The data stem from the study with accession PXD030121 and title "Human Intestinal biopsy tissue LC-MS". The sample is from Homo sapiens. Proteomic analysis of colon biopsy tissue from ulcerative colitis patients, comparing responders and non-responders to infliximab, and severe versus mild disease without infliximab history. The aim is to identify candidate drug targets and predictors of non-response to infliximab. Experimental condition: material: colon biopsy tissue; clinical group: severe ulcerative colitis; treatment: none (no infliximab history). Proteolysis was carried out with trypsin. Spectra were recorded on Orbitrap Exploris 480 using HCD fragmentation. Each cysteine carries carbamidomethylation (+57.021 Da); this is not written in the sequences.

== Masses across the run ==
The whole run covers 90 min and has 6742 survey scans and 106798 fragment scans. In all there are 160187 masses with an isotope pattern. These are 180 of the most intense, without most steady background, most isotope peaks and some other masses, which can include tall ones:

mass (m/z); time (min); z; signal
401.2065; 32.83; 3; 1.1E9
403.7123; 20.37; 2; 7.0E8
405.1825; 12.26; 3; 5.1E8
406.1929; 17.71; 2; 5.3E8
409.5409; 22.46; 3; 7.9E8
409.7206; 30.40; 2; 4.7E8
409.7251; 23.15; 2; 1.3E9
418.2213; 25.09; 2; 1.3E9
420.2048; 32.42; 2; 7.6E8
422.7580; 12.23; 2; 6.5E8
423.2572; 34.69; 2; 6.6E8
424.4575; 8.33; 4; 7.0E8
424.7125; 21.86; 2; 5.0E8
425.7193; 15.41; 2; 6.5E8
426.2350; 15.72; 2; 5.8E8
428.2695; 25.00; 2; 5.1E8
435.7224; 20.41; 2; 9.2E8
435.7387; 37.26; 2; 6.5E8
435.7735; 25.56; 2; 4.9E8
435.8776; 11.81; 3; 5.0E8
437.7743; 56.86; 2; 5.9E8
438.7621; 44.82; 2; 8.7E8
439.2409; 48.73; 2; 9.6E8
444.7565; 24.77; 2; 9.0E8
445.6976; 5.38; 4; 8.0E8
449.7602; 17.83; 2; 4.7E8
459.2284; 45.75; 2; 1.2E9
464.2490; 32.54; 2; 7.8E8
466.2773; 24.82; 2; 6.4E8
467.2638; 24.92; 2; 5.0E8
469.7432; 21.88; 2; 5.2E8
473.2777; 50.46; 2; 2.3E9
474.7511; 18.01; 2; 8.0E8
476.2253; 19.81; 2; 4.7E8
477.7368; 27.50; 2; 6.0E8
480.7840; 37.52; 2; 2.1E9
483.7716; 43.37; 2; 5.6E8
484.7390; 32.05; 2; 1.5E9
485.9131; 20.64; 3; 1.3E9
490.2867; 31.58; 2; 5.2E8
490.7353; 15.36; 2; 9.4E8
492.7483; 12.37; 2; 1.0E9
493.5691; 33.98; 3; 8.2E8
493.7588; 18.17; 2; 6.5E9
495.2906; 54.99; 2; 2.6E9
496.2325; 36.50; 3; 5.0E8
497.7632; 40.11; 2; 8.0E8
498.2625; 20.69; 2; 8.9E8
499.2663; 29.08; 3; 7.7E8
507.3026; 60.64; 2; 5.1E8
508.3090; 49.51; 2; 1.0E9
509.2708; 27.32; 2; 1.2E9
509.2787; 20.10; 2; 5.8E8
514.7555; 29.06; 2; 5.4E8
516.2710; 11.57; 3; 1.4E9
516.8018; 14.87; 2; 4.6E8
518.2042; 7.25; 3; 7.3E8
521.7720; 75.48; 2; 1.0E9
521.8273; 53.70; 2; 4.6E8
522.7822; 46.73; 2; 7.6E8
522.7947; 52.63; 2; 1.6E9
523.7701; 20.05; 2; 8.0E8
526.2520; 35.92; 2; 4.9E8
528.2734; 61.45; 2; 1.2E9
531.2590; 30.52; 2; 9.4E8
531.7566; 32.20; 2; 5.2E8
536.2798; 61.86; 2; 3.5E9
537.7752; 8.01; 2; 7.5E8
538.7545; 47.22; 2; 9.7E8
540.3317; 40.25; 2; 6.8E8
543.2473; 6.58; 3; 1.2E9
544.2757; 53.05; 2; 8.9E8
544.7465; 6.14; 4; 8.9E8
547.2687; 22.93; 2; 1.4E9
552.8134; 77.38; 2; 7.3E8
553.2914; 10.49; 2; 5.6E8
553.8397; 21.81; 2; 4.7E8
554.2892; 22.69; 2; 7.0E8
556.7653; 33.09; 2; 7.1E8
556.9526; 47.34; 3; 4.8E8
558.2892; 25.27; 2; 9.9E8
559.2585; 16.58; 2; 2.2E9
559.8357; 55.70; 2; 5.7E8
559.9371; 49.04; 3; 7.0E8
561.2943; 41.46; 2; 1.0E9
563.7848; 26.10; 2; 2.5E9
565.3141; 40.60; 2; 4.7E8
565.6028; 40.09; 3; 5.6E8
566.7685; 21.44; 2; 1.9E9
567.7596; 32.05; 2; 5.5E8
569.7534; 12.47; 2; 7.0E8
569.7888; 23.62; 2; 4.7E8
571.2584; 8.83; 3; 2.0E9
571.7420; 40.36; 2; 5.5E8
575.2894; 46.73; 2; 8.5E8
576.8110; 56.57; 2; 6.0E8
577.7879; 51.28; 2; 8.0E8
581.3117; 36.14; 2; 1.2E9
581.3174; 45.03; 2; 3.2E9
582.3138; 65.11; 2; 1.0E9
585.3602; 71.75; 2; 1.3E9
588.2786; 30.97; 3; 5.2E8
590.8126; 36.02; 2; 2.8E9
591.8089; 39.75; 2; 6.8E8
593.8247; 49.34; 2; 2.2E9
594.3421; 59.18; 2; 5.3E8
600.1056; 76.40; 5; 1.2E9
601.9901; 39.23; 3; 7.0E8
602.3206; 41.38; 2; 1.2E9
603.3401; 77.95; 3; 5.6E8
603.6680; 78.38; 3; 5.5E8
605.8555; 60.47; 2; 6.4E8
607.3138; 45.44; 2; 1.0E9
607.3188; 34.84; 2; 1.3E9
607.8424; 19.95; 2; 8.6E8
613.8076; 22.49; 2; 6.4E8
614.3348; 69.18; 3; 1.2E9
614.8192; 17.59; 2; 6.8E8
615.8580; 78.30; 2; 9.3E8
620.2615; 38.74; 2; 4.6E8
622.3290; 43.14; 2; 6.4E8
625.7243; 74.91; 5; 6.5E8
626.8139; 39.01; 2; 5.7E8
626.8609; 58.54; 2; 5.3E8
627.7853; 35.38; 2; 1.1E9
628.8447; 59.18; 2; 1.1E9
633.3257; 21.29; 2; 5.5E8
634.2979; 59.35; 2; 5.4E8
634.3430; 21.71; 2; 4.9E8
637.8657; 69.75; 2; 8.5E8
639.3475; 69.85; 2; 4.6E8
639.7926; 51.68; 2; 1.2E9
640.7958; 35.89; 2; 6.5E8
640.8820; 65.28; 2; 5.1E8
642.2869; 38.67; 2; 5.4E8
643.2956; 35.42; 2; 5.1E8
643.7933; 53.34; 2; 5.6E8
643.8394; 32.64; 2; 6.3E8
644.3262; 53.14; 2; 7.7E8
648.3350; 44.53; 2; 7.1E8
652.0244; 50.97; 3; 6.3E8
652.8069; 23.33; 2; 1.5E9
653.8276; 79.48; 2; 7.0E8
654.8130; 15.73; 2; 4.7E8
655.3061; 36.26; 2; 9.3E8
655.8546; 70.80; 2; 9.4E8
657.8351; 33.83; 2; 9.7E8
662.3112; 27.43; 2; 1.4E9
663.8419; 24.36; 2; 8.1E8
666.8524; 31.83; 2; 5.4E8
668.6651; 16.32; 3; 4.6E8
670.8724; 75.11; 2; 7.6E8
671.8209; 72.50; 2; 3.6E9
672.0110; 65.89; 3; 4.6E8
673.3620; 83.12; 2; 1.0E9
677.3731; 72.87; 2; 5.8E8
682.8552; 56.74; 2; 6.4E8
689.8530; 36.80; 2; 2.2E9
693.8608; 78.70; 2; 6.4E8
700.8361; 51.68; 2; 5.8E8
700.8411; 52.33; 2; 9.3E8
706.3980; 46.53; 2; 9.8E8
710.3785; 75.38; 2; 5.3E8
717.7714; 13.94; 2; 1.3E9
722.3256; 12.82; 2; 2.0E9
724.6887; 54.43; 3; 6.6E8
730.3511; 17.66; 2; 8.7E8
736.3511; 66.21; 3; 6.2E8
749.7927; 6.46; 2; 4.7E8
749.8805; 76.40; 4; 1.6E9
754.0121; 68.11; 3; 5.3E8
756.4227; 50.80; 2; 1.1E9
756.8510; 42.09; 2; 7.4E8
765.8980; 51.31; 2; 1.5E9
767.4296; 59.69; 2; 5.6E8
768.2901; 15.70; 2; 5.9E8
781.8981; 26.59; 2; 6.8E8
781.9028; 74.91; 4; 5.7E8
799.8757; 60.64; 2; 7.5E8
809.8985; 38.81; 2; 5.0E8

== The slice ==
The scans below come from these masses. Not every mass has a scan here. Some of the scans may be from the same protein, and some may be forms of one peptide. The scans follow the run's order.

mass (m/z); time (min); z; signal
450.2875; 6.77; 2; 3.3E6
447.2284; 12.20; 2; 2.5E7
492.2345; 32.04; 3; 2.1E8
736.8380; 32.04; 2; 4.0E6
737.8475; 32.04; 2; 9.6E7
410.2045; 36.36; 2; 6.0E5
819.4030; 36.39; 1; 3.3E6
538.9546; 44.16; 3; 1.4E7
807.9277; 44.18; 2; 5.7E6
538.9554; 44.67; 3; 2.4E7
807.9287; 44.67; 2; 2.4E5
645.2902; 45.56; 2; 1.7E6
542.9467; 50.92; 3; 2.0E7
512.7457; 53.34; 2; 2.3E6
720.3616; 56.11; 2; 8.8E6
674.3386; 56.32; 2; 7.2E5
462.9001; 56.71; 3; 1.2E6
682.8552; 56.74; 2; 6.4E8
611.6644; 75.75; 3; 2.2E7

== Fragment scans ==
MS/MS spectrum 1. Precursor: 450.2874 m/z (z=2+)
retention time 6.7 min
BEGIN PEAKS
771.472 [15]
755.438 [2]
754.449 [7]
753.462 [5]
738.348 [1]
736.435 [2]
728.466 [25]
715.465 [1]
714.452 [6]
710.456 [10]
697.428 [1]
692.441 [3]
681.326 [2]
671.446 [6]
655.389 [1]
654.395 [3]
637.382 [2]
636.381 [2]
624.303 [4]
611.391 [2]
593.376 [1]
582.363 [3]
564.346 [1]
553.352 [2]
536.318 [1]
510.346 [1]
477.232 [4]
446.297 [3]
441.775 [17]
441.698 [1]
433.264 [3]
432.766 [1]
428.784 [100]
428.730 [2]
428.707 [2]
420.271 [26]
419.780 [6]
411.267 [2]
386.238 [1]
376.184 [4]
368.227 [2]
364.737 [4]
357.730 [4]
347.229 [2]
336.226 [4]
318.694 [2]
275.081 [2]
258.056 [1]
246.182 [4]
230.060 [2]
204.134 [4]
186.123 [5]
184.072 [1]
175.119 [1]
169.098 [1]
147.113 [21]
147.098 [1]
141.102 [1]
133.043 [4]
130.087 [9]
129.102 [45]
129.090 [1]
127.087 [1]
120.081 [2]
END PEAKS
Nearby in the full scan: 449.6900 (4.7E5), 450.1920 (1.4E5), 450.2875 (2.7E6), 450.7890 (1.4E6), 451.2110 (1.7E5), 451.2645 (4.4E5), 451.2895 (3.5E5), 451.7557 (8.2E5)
Fragment matches: y1-H2O at 129.102, y1-NH3 at 130.087, y1 at 147.113, b2-NH3 at 169.098, b2 at 186.123, y2 at 246.182, b6-H2O(2+) at 318.694, y3 at 347.229, y6(2+) at 357.730, b7-H2O(2+) at 368.227, y7(2+) at 386.238, prec-NH3(2+) at 441.775, y4 at 446.297, b5-NH3 at 536.318, b5 at 553.352, b6-H2O at 636.381, b6 at 654.395, y6-NH3 at 697.428, y6 at 714.452, b7-NH3 at 736.435, b7 at 753.462, y7-NH3 at 754.449, y7 at 771.472
Proposed sequence: KGPK[Carbamyl]VTVK (confidence 0.75); K[Carbamyl]GPKVTVK (confidence 0.10); none of these (confidence 0.15)
These differ only in where the modification sits.

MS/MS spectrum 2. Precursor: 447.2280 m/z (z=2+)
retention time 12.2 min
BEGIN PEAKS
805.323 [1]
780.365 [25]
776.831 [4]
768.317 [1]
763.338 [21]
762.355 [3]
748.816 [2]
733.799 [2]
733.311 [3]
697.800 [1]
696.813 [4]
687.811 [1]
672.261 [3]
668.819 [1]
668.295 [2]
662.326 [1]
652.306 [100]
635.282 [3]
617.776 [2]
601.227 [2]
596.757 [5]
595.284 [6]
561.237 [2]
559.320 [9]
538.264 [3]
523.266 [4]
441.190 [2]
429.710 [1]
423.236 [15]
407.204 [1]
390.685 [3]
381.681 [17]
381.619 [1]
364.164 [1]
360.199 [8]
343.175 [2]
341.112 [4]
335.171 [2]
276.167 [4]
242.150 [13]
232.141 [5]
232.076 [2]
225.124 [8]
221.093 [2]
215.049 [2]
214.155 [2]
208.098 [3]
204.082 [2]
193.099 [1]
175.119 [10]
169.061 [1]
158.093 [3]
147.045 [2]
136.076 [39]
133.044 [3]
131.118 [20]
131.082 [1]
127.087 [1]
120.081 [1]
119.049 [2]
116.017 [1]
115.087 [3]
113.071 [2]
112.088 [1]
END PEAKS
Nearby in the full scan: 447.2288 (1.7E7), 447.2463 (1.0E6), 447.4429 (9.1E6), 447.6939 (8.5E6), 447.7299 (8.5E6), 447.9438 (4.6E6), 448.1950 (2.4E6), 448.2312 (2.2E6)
Fragment matches: imm. R-NH3 at 112.088, imm. F at 120.081, y1-NH3 at 158.093, y1 at 175.119, a2 at 214.155, b2-NH3 at 225.124, b2 at 242.150, y2 at 276.167, y7-H2O(2+) at 381.681, y7(2+) at 390.685, y3 at 423.236, y4 at 538.264, y5 at 595.284, y6-NH3 at 635.282, y6 at 652.306, y7-H2O at 762.355, y7-NH3 at 763.338, y7 at 780.365
Proposed sequence: IQGGDFTR (confidence 0.99)

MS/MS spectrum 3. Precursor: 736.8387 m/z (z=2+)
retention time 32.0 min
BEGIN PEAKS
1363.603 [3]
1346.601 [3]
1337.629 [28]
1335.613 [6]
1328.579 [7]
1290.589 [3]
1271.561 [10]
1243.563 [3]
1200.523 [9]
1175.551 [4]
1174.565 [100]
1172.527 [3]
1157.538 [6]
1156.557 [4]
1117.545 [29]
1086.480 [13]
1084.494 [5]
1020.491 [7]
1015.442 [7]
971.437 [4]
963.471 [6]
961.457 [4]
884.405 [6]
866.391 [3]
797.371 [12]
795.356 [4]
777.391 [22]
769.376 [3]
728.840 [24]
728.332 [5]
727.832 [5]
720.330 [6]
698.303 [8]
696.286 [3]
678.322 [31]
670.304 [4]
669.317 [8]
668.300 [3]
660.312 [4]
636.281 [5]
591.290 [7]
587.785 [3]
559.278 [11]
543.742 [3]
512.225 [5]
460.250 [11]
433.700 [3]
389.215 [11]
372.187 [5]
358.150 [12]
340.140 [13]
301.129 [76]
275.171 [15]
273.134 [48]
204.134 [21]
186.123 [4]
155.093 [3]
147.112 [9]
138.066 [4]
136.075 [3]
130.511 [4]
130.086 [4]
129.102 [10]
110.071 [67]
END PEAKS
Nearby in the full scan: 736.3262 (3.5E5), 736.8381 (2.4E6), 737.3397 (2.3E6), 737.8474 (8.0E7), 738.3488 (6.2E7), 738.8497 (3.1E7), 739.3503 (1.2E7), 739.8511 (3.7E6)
Fragment matches: imm. H at 110.071, y1-H2O at 129.102, y1-NH3 at 130.086, imm. Y at 136.075, y1 at 147.112, y2-H2O at 186.123, y2 at 204.134, a2 at 273.134, y3 at 275.171, b2 at 301.129, b3-H2O at 340.140, b3 at 358.150, y4-NH3 at 372.187, y4 at 389.215, b8(2+) at 433.700, y5 at 460.250, b5 at 512.225, a6 at 670.304, b6 at 698.303, prec-H2O(2+) at 727.832, prec-NH3(2+) at 728.332, a7 at 769.376, b7 at 797.371, b8 at 866.391, y9 at 961.457, y13 at 1335.613
Proposed sequence: HYGPGWVS[Dehydrated]M[Oxidation]ANAGK (confidence 0.70); HYGPGW[Oxidation]VS[Dehydrated]MANAGK (confidence 0.15)
These differ only in where the modification sits.

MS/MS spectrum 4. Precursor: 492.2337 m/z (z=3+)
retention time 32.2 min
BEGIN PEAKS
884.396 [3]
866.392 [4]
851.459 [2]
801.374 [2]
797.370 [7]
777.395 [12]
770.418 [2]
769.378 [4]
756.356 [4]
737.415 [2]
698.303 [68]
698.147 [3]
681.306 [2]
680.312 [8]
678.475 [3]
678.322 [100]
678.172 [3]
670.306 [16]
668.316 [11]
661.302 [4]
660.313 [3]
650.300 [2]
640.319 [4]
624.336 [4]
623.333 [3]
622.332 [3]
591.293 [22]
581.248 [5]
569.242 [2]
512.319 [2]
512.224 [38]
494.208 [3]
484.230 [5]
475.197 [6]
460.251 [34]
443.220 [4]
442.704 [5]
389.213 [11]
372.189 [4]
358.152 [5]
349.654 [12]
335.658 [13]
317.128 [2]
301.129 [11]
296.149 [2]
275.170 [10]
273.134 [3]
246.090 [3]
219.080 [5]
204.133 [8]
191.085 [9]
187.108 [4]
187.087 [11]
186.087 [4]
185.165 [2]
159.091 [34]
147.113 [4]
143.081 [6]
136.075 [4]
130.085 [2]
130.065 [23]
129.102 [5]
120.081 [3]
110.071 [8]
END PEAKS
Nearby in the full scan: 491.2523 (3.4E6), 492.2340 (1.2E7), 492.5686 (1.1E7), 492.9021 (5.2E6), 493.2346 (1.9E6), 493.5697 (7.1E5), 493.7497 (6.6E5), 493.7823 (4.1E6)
Fragment matches: imm. H at 110.071, y1-H2O at 129.102, y1-NH3 at 130.085, imm. Y at 136.075, y1 at 147.113, imm. W at 159.091, int(AN) at 186.087, y2-NH3 at 187.108, int(SM-CO) at 191.085, y2 at 204.133, int(SM) at 219.080, a2 at 273.134, y3 at 275.170, y6(2+) at 296.149, b2 at 301.129, int(MAN) at 317.128, b6(2+) at 349.654, b3 at 358.152, y4-NH3 at 372.189, y4 at 389.213, b8(2+) at 442.704, y5-NH3 at 443.220, y5 at 460.251, a5 at 484.230, b5-H2O at 494.208, b5 at 512.224, y6 at 591.293, y7-H2O at 660.313, y7-NH3 at 661.302, a6 at 670.306, y7 at 678.322, b6 at 698.303, a7 at 769.378, y8 at 777.395, b7 at 797.370, b8-H2O at 866.392, b8 at 884.396
Proposed sequence: HYGPGWVSMANAGK (confidence 0.99)

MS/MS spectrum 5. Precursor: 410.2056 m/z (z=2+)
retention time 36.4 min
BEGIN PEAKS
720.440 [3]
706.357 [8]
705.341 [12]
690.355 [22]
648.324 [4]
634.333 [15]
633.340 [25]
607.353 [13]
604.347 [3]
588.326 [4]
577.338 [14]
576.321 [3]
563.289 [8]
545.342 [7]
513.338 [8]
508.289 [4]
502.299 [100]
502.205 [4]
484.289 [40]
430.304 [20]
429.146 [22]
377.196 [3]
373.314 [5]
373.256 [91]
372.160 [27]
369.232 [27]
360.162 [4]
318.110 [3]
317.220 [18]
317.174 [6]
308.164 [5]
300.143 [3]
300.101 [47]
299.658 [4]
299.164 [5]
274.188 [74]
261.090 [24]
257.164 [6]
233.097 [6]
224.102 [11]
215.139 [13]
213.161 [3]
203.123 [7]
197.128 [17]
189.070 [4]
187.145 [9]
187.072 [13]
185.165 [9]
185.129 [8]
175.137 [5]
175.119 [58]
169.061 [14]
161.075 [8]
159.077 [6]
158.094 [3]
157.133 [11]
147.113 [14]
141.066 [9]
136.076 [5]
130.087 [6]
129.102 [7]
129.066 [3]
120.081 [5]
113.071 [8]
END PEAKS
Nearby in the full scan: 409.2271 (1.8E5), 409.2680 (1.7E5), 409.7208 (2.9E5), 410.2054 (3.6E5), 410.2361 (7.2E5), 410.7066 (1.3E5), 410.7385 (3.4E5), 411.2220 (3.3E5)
Fragment matches: y1-NH3 at 158.094, a2 at 159.077, int(GM-CO) at 161.075, b2-H2O at 169.061, y1 at 175.119, b2 at 187.072, int(GM) at 189.070, int(ME-CO) at 233.097, y2-NH3 at 257.164, int(ME) at 261.090, y2 at 274.188, b3-H2O at 300.101, y5(2+) at 317.174, b3 at 318.110, int(MEV) at 360.162, y3 at 373.256, b4-H2O at 429.146, y4-H2O at 484.289, y4 at 502.299, y5 at 633.340, y6 at 690.355
Proposed sequence: EGMEVVR (confidence 0.99)

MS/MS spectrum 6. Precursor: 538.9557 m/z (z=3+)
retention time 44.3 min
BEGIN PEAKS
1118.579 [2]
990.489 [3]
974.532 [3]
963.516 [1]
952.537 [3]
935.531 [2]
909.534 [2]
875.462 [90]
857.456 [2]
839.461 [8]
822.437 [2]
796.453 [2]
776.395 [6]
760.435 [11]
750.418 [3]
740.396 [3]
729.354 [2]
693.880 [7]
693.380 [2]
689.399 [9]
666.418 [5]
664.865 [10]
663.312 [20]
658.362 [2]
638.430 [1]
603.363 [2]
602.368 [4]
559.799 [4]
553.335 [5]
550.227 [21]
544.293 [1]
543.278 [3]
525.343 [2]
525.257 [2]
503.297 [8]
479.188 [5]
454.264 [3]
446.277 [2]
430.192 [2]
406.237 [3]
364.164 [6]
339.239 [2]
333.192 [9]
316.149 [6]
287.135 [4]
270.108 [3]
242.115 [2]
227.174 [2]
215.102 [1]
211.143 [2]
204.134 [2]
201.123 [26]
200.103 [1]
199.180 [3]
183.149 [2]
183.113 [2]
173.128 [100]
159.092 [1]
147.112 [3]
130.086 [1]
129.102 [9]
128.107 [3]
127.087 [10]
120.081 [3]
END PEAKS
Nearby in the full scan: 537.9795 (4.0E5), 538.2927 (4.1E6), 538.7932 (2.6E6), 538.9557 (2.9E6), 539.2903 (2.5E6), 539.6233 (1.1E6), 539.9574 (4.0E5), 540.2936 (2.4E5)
Fragment matches: y1-H2O at 129.102, y1-NH3 at 130.086, y1 at 147.112, int(PL-CO) at 183.149, int(II-CO) at 199.180, y2 at 204.134, int(PL) at 211.143, int(DV) at 215.102, int(II) at 227.174, b2-NH3 at 270.108, b2 at 287.135, int(PLK) at 339.239, y3 at 364.164, int(PLKD) at 454.264, y4 at 479.188, y5 at 550.227, int(PLKDV) at 553.335, y10(2+) at 559.799, y6 at 663.312, y12(2+) at 664.865, int(PLKDVI) at 666.418, b6 at 740.396, y13(2+) at 750.418, y7 at 776.395, b7-NH3 at 822.437, b7 at 839.461, y8-H2O at 857.456, y8 at 875.462, b8 at 952.537, y9 at 990.489, y10 at 1118.579
Proposed sequence: DK[Carbamyl]PLKDVIIADCGK (confidence 0.90)

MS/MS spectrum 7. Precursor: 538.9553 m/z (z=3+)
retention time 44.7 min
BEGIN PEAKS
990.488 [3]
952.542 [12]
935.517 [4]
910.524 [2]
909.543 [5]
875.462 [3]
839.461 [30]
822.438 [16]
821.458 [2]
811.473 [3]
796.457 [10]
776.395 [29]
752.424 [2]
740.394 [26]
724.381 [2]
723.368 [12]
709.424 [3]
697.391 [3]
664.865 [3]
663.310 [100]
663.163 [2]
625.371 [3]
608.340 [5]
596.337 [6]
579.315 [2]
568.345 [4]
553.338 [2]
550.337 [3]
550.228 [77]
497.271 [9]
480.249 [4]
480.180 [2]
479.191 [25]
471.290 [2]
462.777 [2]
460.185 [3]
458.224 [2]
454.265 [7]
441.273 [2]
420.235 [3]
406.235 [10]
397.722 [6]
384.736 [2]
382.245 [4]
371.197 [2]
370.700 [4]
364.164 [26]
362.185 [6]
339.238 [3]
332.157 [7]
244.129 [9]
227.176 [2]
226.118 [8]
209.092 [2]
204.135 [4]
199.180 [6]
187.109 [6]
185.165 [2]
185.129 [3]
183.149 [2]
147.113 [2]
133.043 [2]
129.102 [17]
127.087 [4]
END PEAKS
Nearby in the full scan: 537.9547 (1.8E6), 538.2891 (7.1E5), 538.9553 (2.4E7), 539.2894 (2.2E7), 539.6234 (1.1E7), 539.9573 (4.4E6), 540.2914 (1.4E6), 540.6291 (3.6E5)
The same precursor as scan 6 and at about the same time. A modification may sit on another residue here, which would move the fragments between the two sites. The peaks in common include that scan's y2, y3, y4, y5, y6, y7, y8 and y9.
Fragment matches: y1-H2O at 129.102, imm. C(cam) at 133.043, y1 at 147.113, int(IA) at 185.129, y2-NH3 at 187.109, int(II-CO) at 199.180, y2 at 204.135, b2-H2O at 226.118, int(II) at 227.176, b2 at 244.129, y6(2+) at 332.157, int(KPL) at 339.238, b6-NH3(2+) at 362.185, y3 at 364.164, b6(2+) at 370.700, int(PLK[Carbamyl]) at 382.245, b7(2+) at 420.235, int(DVII) at 441.273, b4 at 454.265, int(IADC) at 460.185, y4 at 479.191, int(PLK[Carbamyl]D) at 497.271, y5 at 550.228, int(PLK[Carbamyl]DV) at 596.337, b5-NH3 at 608.340, b5 at 625.371, y6 at 663.310, int(PLK[Carbamyl]DVI) at 709.424, b6-NH3 at 723.368, b6 at 740.394, y7 at 776.395, b7-H2O at 821.458, b7-NH3 at 822.438, b7 at 839.461, y8 at 875.462, b8-NH3 at 935.517, b8 at 952.542, y9 at 990.488
Proposed sequence: DKPLK[Carbamyl]DVIIADCGK (confidence 0.90)

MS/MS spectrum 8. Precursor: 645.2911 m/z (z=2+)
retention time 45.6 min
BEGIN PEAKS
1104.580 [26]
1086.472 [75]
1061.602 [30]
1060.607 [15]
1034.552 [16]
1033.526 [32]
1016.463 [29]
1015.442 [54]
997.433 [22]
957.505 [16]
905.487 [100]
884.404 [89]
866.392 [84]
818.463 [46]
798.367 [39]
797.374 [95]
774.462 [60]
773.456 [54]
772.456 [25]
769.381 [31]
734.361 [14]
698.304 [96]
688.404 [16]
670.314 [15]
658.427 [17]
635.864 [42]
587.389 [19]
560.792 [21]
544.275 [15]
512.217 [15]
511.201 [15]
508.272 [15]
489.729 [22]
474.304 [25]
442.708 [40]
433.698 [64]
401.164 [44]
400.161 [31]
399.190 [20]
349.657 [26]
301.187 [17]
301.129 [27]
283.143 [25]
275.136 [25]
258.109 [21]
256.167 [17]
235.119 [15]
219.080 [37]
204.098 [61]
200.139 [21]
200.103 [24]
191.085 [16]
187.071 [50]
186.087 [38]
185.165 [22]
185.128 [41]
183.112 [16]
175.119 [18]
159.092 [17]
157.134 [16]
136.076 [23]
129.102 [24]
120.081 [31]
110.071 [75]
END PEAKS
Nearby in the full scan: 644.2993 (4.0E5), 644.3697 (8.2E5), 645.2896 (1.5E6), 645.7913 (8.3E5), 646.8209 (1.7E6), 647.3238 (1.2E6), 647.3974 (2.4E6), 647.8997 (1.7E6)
Against scan 4, this peptide measures about 185.11 Da lighter. The peaks in common include scan 4's b2, b5, b6, b6(2+), b7, b8 and b8(2+). Moved by the same mass: scan 4's y4 to 204.098 (y2 here), y5 to 275.136 (y3 here).
Fragment matches: imm. H at 110.071, imm. Y at 136.076, imm. W at 159.092, y2-H2O at 186.087, y2-NH3 at 187.071, int(SM-CO) at 191.085, y2 at 204.098, int(SM) at 219.080, y3-NH3 at 258.109, y3 at 275.136, b2 at 301.129, b6(2+) at 349.657, b7(2+) at 399.190, b8-H2O(2+) at 433.698, b8(2+) at 442.708, b5 at 512.217, a6 at 670.314, b6 at 698.304, a7 at 769.381, b7 at 797.374, b8-H2O at 866.392, b8 at 884.404, b9-H2O at 997.433, b9 at 1015.442, b10 at 1086.472
Proposed sequence: HYGPGWVSMANA (confidence 0.99)

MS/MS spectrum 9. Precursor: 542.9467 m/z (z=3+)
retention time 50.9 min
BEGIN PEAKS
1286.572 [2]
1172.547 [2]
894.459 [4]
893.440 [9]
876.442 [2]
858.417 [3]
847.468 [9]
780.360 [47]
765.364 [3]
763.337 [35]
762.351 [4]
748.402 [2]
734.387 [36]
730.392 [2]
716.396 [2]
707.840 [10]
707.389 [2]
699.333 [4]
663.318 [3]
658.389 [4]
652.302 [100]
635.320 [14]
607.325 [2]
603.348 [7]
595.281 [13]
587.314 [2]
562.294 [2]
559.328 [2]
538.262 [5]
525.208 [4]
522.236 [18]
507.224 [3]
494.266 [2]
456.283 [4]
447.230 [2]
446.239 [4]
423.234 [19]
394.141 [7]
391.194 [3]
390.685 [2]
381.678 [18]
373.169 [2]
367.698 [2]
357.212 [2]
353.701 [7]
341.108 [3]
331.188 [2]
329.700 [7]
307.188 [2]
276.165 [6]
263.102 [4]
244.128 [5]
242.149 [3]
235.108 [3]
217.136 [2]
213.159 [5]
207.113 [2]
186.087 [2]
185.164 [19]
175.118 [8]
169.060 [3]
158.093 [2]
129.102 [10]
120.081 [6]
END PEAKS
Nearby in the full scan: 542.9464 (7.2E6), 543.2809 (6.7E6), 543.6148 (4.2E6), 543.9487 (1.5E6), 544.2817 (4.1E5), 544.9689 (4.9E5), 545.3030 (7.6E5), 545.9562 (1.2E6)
Relative to scan 2, the neutral mass is about 733.38 Da heavier. The peaks in common include scan 2's y1, y2, y3, y4, y5, y6, y7 and y7(2+).
Fragment matches: imm. F at 120.081, y1-NH3 at 158.093, y1 at 175.118, a2 at 185.164, int(QG) at 186.087, b2 at 213.159, int(DF-CO) at 235.108, int(IQ) at 242.149, int(KD) at 244.128, int(DF) at 263.102, y2 at 276.165, int(IKD) at 357.212, b6(2+) at 367.698, y7-H2O(2+) at 381.678, y7(2+) at 390.685, int(KDF) at 391.194, int(DFM) at 394.141, y3 at 423.234, y8(2+) at 447.230, b4 at 456.283, int(DFMI) at 507.224, int(KDFM) at 522.236, y4 at 538.262, y5 at 595.281, b5 at 603.348, y6 at 652.302, y12-NH3(2+) at 699.333, y12(2+) at 707.840, b6 at 734.387, y7-H2O at 762.351, y7-NH3 at 763.337, y7 at 780.360, b7 at 847.468, y8 at 893.440, y11 at 1286.572
Proposed sequence: VIKDFMIQGGDFTR (confidence 0.99)

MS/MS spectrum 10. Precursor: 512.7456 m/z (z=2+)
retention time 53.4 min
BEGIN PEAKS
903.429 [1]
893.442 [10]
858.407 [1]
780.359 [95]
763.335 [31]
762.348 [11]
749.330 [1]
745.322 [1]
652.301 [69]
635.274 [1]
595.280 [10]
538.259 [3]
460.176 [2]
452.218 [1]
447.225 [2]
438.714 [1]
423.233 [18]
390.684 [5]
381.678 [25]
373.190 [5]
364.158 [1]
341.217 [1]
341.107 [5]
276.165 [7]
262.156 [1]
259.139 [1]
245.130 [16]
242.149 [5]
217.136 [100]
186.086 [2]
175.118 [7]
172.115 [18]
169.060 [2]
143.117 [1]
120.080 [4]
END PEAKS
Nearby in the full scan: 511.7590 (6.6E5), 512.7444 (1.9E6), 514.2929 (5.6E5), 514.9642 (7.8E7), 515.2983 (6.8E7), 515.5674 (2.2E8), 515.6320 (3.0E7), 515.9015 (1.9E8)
Relative to scan 2, this peptide measures about 131.04 Da heavier. The peaks in common include that scan's y1, y2, y3, y4, y5, y6, y7 and y7(2+). Shifted by that mass: that scan's b2 to 373.190 (b3 here).
Fragment matches: imm. F at 120.080, y1 at 175.118, int(QG) at 186.086, a2 at 217.136, int(IQ) at 242.149, b2 at 245.130, y2-NH3 at 259.139, y2 at 276.165, b3 at 373.190, y7-H2O(2+) at 381.678, y7(2+) at 390.684, y3 at 423.233, y8-NH3(2+) at 438.714, y8(2+) at 447.225, y4 at 538.259, y5 at 595.280, y6-NH3 at 635.274, y6 at 652.301, b7 at 749.330, y7-H2O at 762.348, y7-NH3 at 763.335, y7 at 780.359, y8 at 893.442
Proposed sequence: MIQGGDFTR (confidence 0.99)

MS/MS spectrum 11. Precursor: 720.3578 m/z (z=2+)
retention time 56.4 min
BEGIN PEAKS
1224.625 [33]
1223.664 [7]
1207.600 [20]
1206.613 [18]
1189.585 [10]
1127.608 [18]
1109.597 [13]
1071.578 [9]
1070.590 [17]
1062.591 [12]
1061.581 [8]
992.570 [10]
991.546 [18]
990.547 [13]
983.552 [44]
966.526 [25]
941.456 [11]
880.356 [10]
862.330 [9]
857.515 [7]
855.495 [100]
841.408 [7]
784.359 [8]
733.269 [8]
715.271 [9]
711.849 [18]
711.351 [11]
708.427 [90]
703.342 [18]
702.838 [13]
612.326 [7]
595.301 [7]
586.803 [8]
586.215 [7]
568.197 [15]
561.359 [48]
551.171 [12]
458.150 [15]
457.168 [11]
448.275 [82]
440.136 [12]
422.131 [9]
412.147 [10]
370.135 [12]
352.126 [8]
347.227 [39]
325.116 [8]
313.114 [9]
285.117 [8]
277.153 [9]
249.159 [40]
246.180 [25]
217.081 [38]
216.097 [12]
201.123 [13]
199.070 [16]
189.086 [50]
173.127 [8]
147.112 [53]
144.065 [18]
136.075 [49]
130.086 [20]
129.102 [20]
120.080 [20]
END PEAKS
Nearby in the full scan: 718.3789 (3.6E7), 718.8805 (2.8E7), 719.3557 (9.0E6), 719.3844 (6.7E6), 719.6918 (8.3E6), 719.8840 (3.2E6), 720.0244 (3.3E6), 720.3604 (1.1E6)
Fragment matches: none
Proposed sequence: unknown

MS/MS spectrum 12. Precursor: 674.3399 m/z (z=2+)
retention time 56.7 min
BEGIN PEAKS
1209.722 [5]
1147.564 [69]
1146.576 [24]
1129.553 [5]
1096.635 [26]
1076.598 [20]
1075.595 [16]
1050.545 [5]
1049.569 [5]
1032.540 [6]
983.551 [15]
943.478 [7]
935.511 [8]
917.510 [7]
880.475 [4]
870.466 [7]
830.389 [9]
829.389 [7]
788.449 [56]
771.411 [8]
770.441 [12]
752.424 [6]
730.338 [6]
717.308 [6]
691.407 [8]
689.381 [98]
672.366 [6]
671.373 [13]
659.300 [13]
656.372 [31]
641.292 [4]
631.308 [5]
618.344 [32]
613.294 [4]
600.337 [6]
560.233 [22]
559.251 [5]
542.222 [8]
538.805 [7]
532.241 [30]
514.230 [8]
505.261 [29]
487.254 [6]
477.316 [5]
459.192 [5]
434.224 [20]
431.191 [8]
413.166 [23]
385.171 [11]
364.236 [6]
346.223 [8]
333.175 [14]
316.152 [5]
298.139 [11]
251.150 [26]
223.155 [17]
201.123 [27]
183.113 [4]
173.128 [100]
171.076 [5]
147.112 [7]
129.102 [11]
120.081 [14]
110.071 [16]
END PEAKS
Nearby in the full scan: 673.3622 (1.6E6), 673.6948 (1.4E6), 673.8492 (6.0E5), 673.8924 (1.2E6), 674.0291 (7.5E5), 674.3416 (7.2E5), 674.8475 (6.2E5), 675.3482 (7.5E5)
Fragment matches: imm. F at 120.081, y1-H2O at 129.102, y1 at 147.112, a2 at 173.128, b2-H2O at 183.113, b2 at 201.123, b3-H2O at 298.139, b3 at 316.152, y3 at 333.175, a4 at 385.171, b4 at 413.166, y4 at 434.224, y5-H2O at 487.254, y5 at 505.261, a5 at 532.241, b5-H2O at 542.222, b5 at 560.233, y6-H2O at 600.337, y6 at 618.344, a6 at 631.308, b6-H2O at 641.292, b6 at 659.300, y7-H2O at 671.373, y7 at 689.381, b7 at 730.338, y8-H2O at 770.441, y8 at 788.449, y9-H2O at 917.510, y9 at 935.511, y10 at 1032.540, y11-H2O at 1129.553, y11 at 1147.564
Proposed sequence: TVDN[Ammonia-loss]FVALATGEK (confidence 0.75); none of these (confidence 0.25)

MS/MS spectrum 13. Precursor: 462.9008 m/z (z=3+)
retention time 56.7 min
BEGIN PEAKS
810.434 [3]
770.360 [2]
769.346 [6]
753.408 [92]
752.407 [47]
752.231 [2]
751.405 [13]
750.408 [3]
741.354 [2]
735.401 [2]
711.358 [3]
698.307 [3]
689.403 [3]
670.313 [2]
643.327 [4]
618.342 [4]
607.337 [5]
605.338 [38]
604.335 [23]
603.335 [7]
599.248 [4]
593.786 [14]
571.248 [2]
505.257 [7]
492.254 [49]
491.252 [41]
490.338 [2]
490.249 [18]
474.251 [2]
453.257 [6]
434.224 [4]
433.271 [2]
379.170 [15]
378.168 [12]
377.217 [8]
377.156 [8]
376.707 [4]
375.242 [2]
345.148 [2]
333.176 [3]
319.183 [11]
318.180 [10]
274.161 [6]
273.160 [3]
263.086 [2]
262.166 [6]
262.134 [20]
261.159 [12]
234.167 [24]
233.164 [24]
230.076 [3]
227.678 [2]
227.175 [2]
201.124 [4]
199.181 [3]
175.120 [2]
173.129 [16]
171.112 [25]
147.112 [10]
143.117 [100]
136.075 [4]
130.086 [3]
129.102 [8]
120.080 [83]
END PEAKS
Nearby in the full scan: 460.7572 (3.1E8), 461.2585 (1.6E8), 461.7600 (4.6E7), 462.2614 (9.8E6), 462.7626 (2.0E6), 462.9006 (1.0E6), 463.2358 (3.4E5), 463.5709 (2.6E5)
Fragment matches: imm. F at 120.080, y1-H2O at 129.102, y1-NH3 at 130.086, y1 at 147.112, a2 at 173.129, b2 at 201.124, y3 at 333.176, y4 at 434.224, y5 at 505.257, a5 at 571.248, y11(2+) at 593.786, b5 at 599.248, y6 at 618.342, y12(2+) at 643.327, a6 at 670.313, b6 at 698.307, a7 at 741.354, b7 at 769.346
Proposed sequence: TVDNFVALATGEK + a sodium ion in place of a proton (+21.982 Da) (site open) (confidence 0.75); none of these (confidence 0.25)

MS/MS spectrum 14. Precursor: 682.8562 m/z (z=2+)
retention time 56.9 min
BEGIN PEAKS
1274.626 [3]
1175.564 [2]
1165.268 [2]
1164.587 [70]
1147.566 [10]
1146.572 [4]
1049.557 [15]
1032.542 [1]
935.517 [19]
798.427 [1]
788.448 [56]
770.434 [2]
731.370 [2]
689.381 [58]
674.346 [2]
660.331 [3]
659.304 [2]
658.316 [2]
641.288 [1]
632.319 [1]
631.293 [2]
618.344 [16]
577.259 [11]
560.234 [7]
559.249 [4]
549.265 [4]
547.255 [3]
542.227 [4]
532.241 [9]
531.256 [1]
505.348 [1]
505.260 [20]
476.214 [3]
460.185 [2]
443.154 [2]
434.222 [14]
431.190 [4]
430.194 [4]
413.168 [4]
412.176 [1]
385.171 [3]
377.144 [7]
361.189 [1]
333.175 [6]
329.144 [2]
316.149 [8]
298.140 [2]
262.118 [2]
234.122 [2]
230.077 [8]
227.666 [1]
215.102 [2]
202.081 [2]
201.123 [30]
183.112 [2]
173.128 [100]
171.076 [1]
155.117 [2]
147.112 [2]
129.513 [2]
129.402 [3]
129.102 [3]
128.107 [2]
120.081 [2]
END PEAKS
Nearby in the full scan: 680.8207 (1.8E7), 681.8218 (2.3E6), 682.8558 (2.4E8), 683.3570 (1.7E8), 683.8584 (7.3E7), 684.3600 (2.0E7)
Fragment matches: imm. F at 120.081, y1-H2O at 129.102, y1 at 147.112, a2 at 173.128, b2-H2O at 183.112, b2 at 201.123, int(DN-CO) at 202.081, int(VD) at 215.102, int(DN) at 230.077, int(NF-CO) at 234.122, int(NF) at 262.118, b3-H2O at 298.140, b3 at 316.149, int(VDN) at 329.144, y3 at 333.175, int(NFV) at 361.189, int(DNF) at 377.144, b4-NH3 at 413.168, b4 at 430.194, y4 at 434.222, int(VDNF) at 476.214, y5 at 505.260, a5 at 549.265, b5-H2O at 559.249, b5-NH3 at 560.234, b5 at 577.259, y6 at 618.344, b6-H2O at 658.316, b6-NH3 at 659.304, prec-NH3(2+) at 674.346, y7 at 689.381, y8-H2O at 770.434, y8 at 788.448, y9 at 935.517, b10 at 1032.542, y10 at 1049.557, y11-H2O at 1146.572, y11-NH3 at 1147.566, y11 at 1164.587
Proposed sequence: TVDNFVALATGEK (confidence 0.99)

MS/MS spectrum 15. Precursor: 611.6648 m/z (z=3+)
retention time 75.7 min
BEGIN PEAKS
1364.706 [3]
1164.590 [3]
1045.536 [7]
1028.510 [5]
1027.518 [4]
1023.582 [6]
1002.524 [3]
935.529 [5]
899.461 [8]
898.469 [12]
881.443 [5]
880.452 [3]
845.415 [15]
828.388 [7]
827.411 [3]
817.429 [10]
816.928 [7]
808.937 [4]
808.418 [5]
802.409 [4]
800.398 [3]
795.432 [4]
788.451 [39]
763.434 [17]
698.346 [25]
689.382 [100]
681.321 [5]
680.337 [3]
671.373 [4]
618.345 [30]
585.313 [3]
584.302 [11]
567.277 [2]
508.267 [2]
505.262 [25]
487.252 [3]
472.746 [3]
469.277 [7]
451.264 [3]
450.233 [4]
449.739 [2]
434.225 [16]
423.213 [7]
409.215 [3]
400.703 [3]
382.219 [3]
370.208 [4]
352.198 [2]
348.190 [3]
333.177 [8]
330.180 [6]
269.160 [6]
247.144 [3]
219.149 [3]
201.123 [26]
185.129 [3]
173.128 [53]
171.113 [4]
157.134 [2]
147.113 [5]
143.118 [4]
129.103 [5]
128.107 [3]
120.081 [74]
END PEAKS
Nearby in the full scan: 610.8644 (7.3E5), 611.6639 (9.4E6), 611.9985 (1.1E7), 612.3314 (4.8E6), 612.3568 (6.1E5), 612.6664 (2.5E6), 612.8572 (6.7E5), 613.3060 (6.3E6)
Compared with scan 14, this peptide measures about 468.27 Da heavier. Shared peaks include that scan's y3, y4, y5, y6, y7, y8, y9 and y11. Shifted by that mass: scan 14's b4 to 898.469 (b8 here), b5 to 1045.536 (b9 here).
Fragment matches: imm. F at 120.081, y1-H2O at 129.103, int(VA-CO) at 143.118, y1 at 147.113, int(AL-CO) at 157.134, int(VA) at 171.113, a2 at 173.128, int(AL) at 185.129, b2 at 201.123, int(FV-CO) at 219.149, int(FV) at 247.144, int(PK[Carbamyl]) at 269.160, y3 at 333.177, int(PK[Carbamyl]T-H2O) at 352.198, int(PK[Carbamyl]T) at 370.208, y4 at 434.225, b8(2+) at 449.739, b4-H2O at 451.264, b4 at 469.277, y5-H2O at 487.252, y5 at 505.262, int(PK[Carbamyl]TVD) at 584.302, y6 at 618.345, y7-H2O at 671.373, y7 at 689.382, int(PK[Carbamyl]TVDN) at 698.346, y8 at 788.451, y15-NH3(2+) at 808.418, y15(2+) at 816.928, y15(2+) M+1 at 817.429, b8-H2O at 880.452, b8-NH3 at 881.443, b8 at 898.469, y9 at 935.529, b9-H2O at 1027.518, b9-NH3 at 1028.510, b9 at 1045.536, y11 at 1164.590, y13 at 1364.706
Proposed sequence: TVPK[Carbamyl]TVDNFVALATGEK (confidence 0.90)

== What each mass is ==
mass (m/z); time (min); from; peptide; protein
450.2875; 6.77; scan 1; KGPK[Carbamyl]VTVK (site uncertain); PPIB
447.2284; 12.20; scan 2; IQGGDFTR; PPIB
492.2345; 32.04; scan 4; HYGPGWVSMANAGK; PPIB
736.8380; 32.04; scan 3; HYGPGWVS[Dehydrated]M[Oxidation]ANAGK (site uncertain); PPIB
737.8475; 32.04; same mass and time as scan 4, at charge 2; HYGPGWVSMANAGK; PPIB
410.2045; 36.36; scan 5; EGMEVVR; PPIB
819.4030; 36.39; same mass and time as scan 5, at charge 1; EGMEVVR; PPIB
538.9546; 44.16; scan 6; DK[Carbamyl]PLKDVIIADCGK; PPIB
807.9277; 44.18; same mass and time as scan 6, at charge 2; DK[Carbamyl]PLKDVIIADCGK; PPIB
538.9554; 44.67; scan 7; DKPLK[Carbamyl]DVIIADCGK; PPIB
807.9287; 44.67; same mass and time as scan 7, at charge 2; DKPLK[Carbamyl]DVIIADCGK; PPIB
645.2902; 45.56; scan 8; HYGPGWVSMANA; PPIB
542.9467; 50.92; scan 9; VIKDFMIQGGDFTR; PPIB
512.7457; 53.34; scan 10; MIQGGDFTR; PPIB
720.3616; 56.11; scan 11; not assigned; -
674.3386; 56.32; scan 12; TVDN[Ammonia-loss]FVALATGEK (uncertain); PPIB, if the peptide is right
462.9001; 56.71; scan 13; TVDNFVALATGEK, carrying a sodium ion in place of a proton (+21.982 Da) at an undetermined site (uncertain); PPIB, if the peptide is right
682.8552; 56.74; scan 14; TVDNFVALATGEK; PPIB
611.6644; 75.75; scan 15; TVPK[Carbamyl]TVDNFVALATGEK; PPIB

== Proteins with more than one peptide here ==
- Scans 1, 2, 3, 4, 5, 6, 7, 8, 9, 10, 14 and 15: 10 peptides of Peptidyl-prolyl cis-trans isomerase B (PPIB, P23284). These scans cover residues 38-45, 68-84, 96-109, 132-145, 174-180 and 191-204 of its 216 residues. Scans 12 and 13 may belong here too.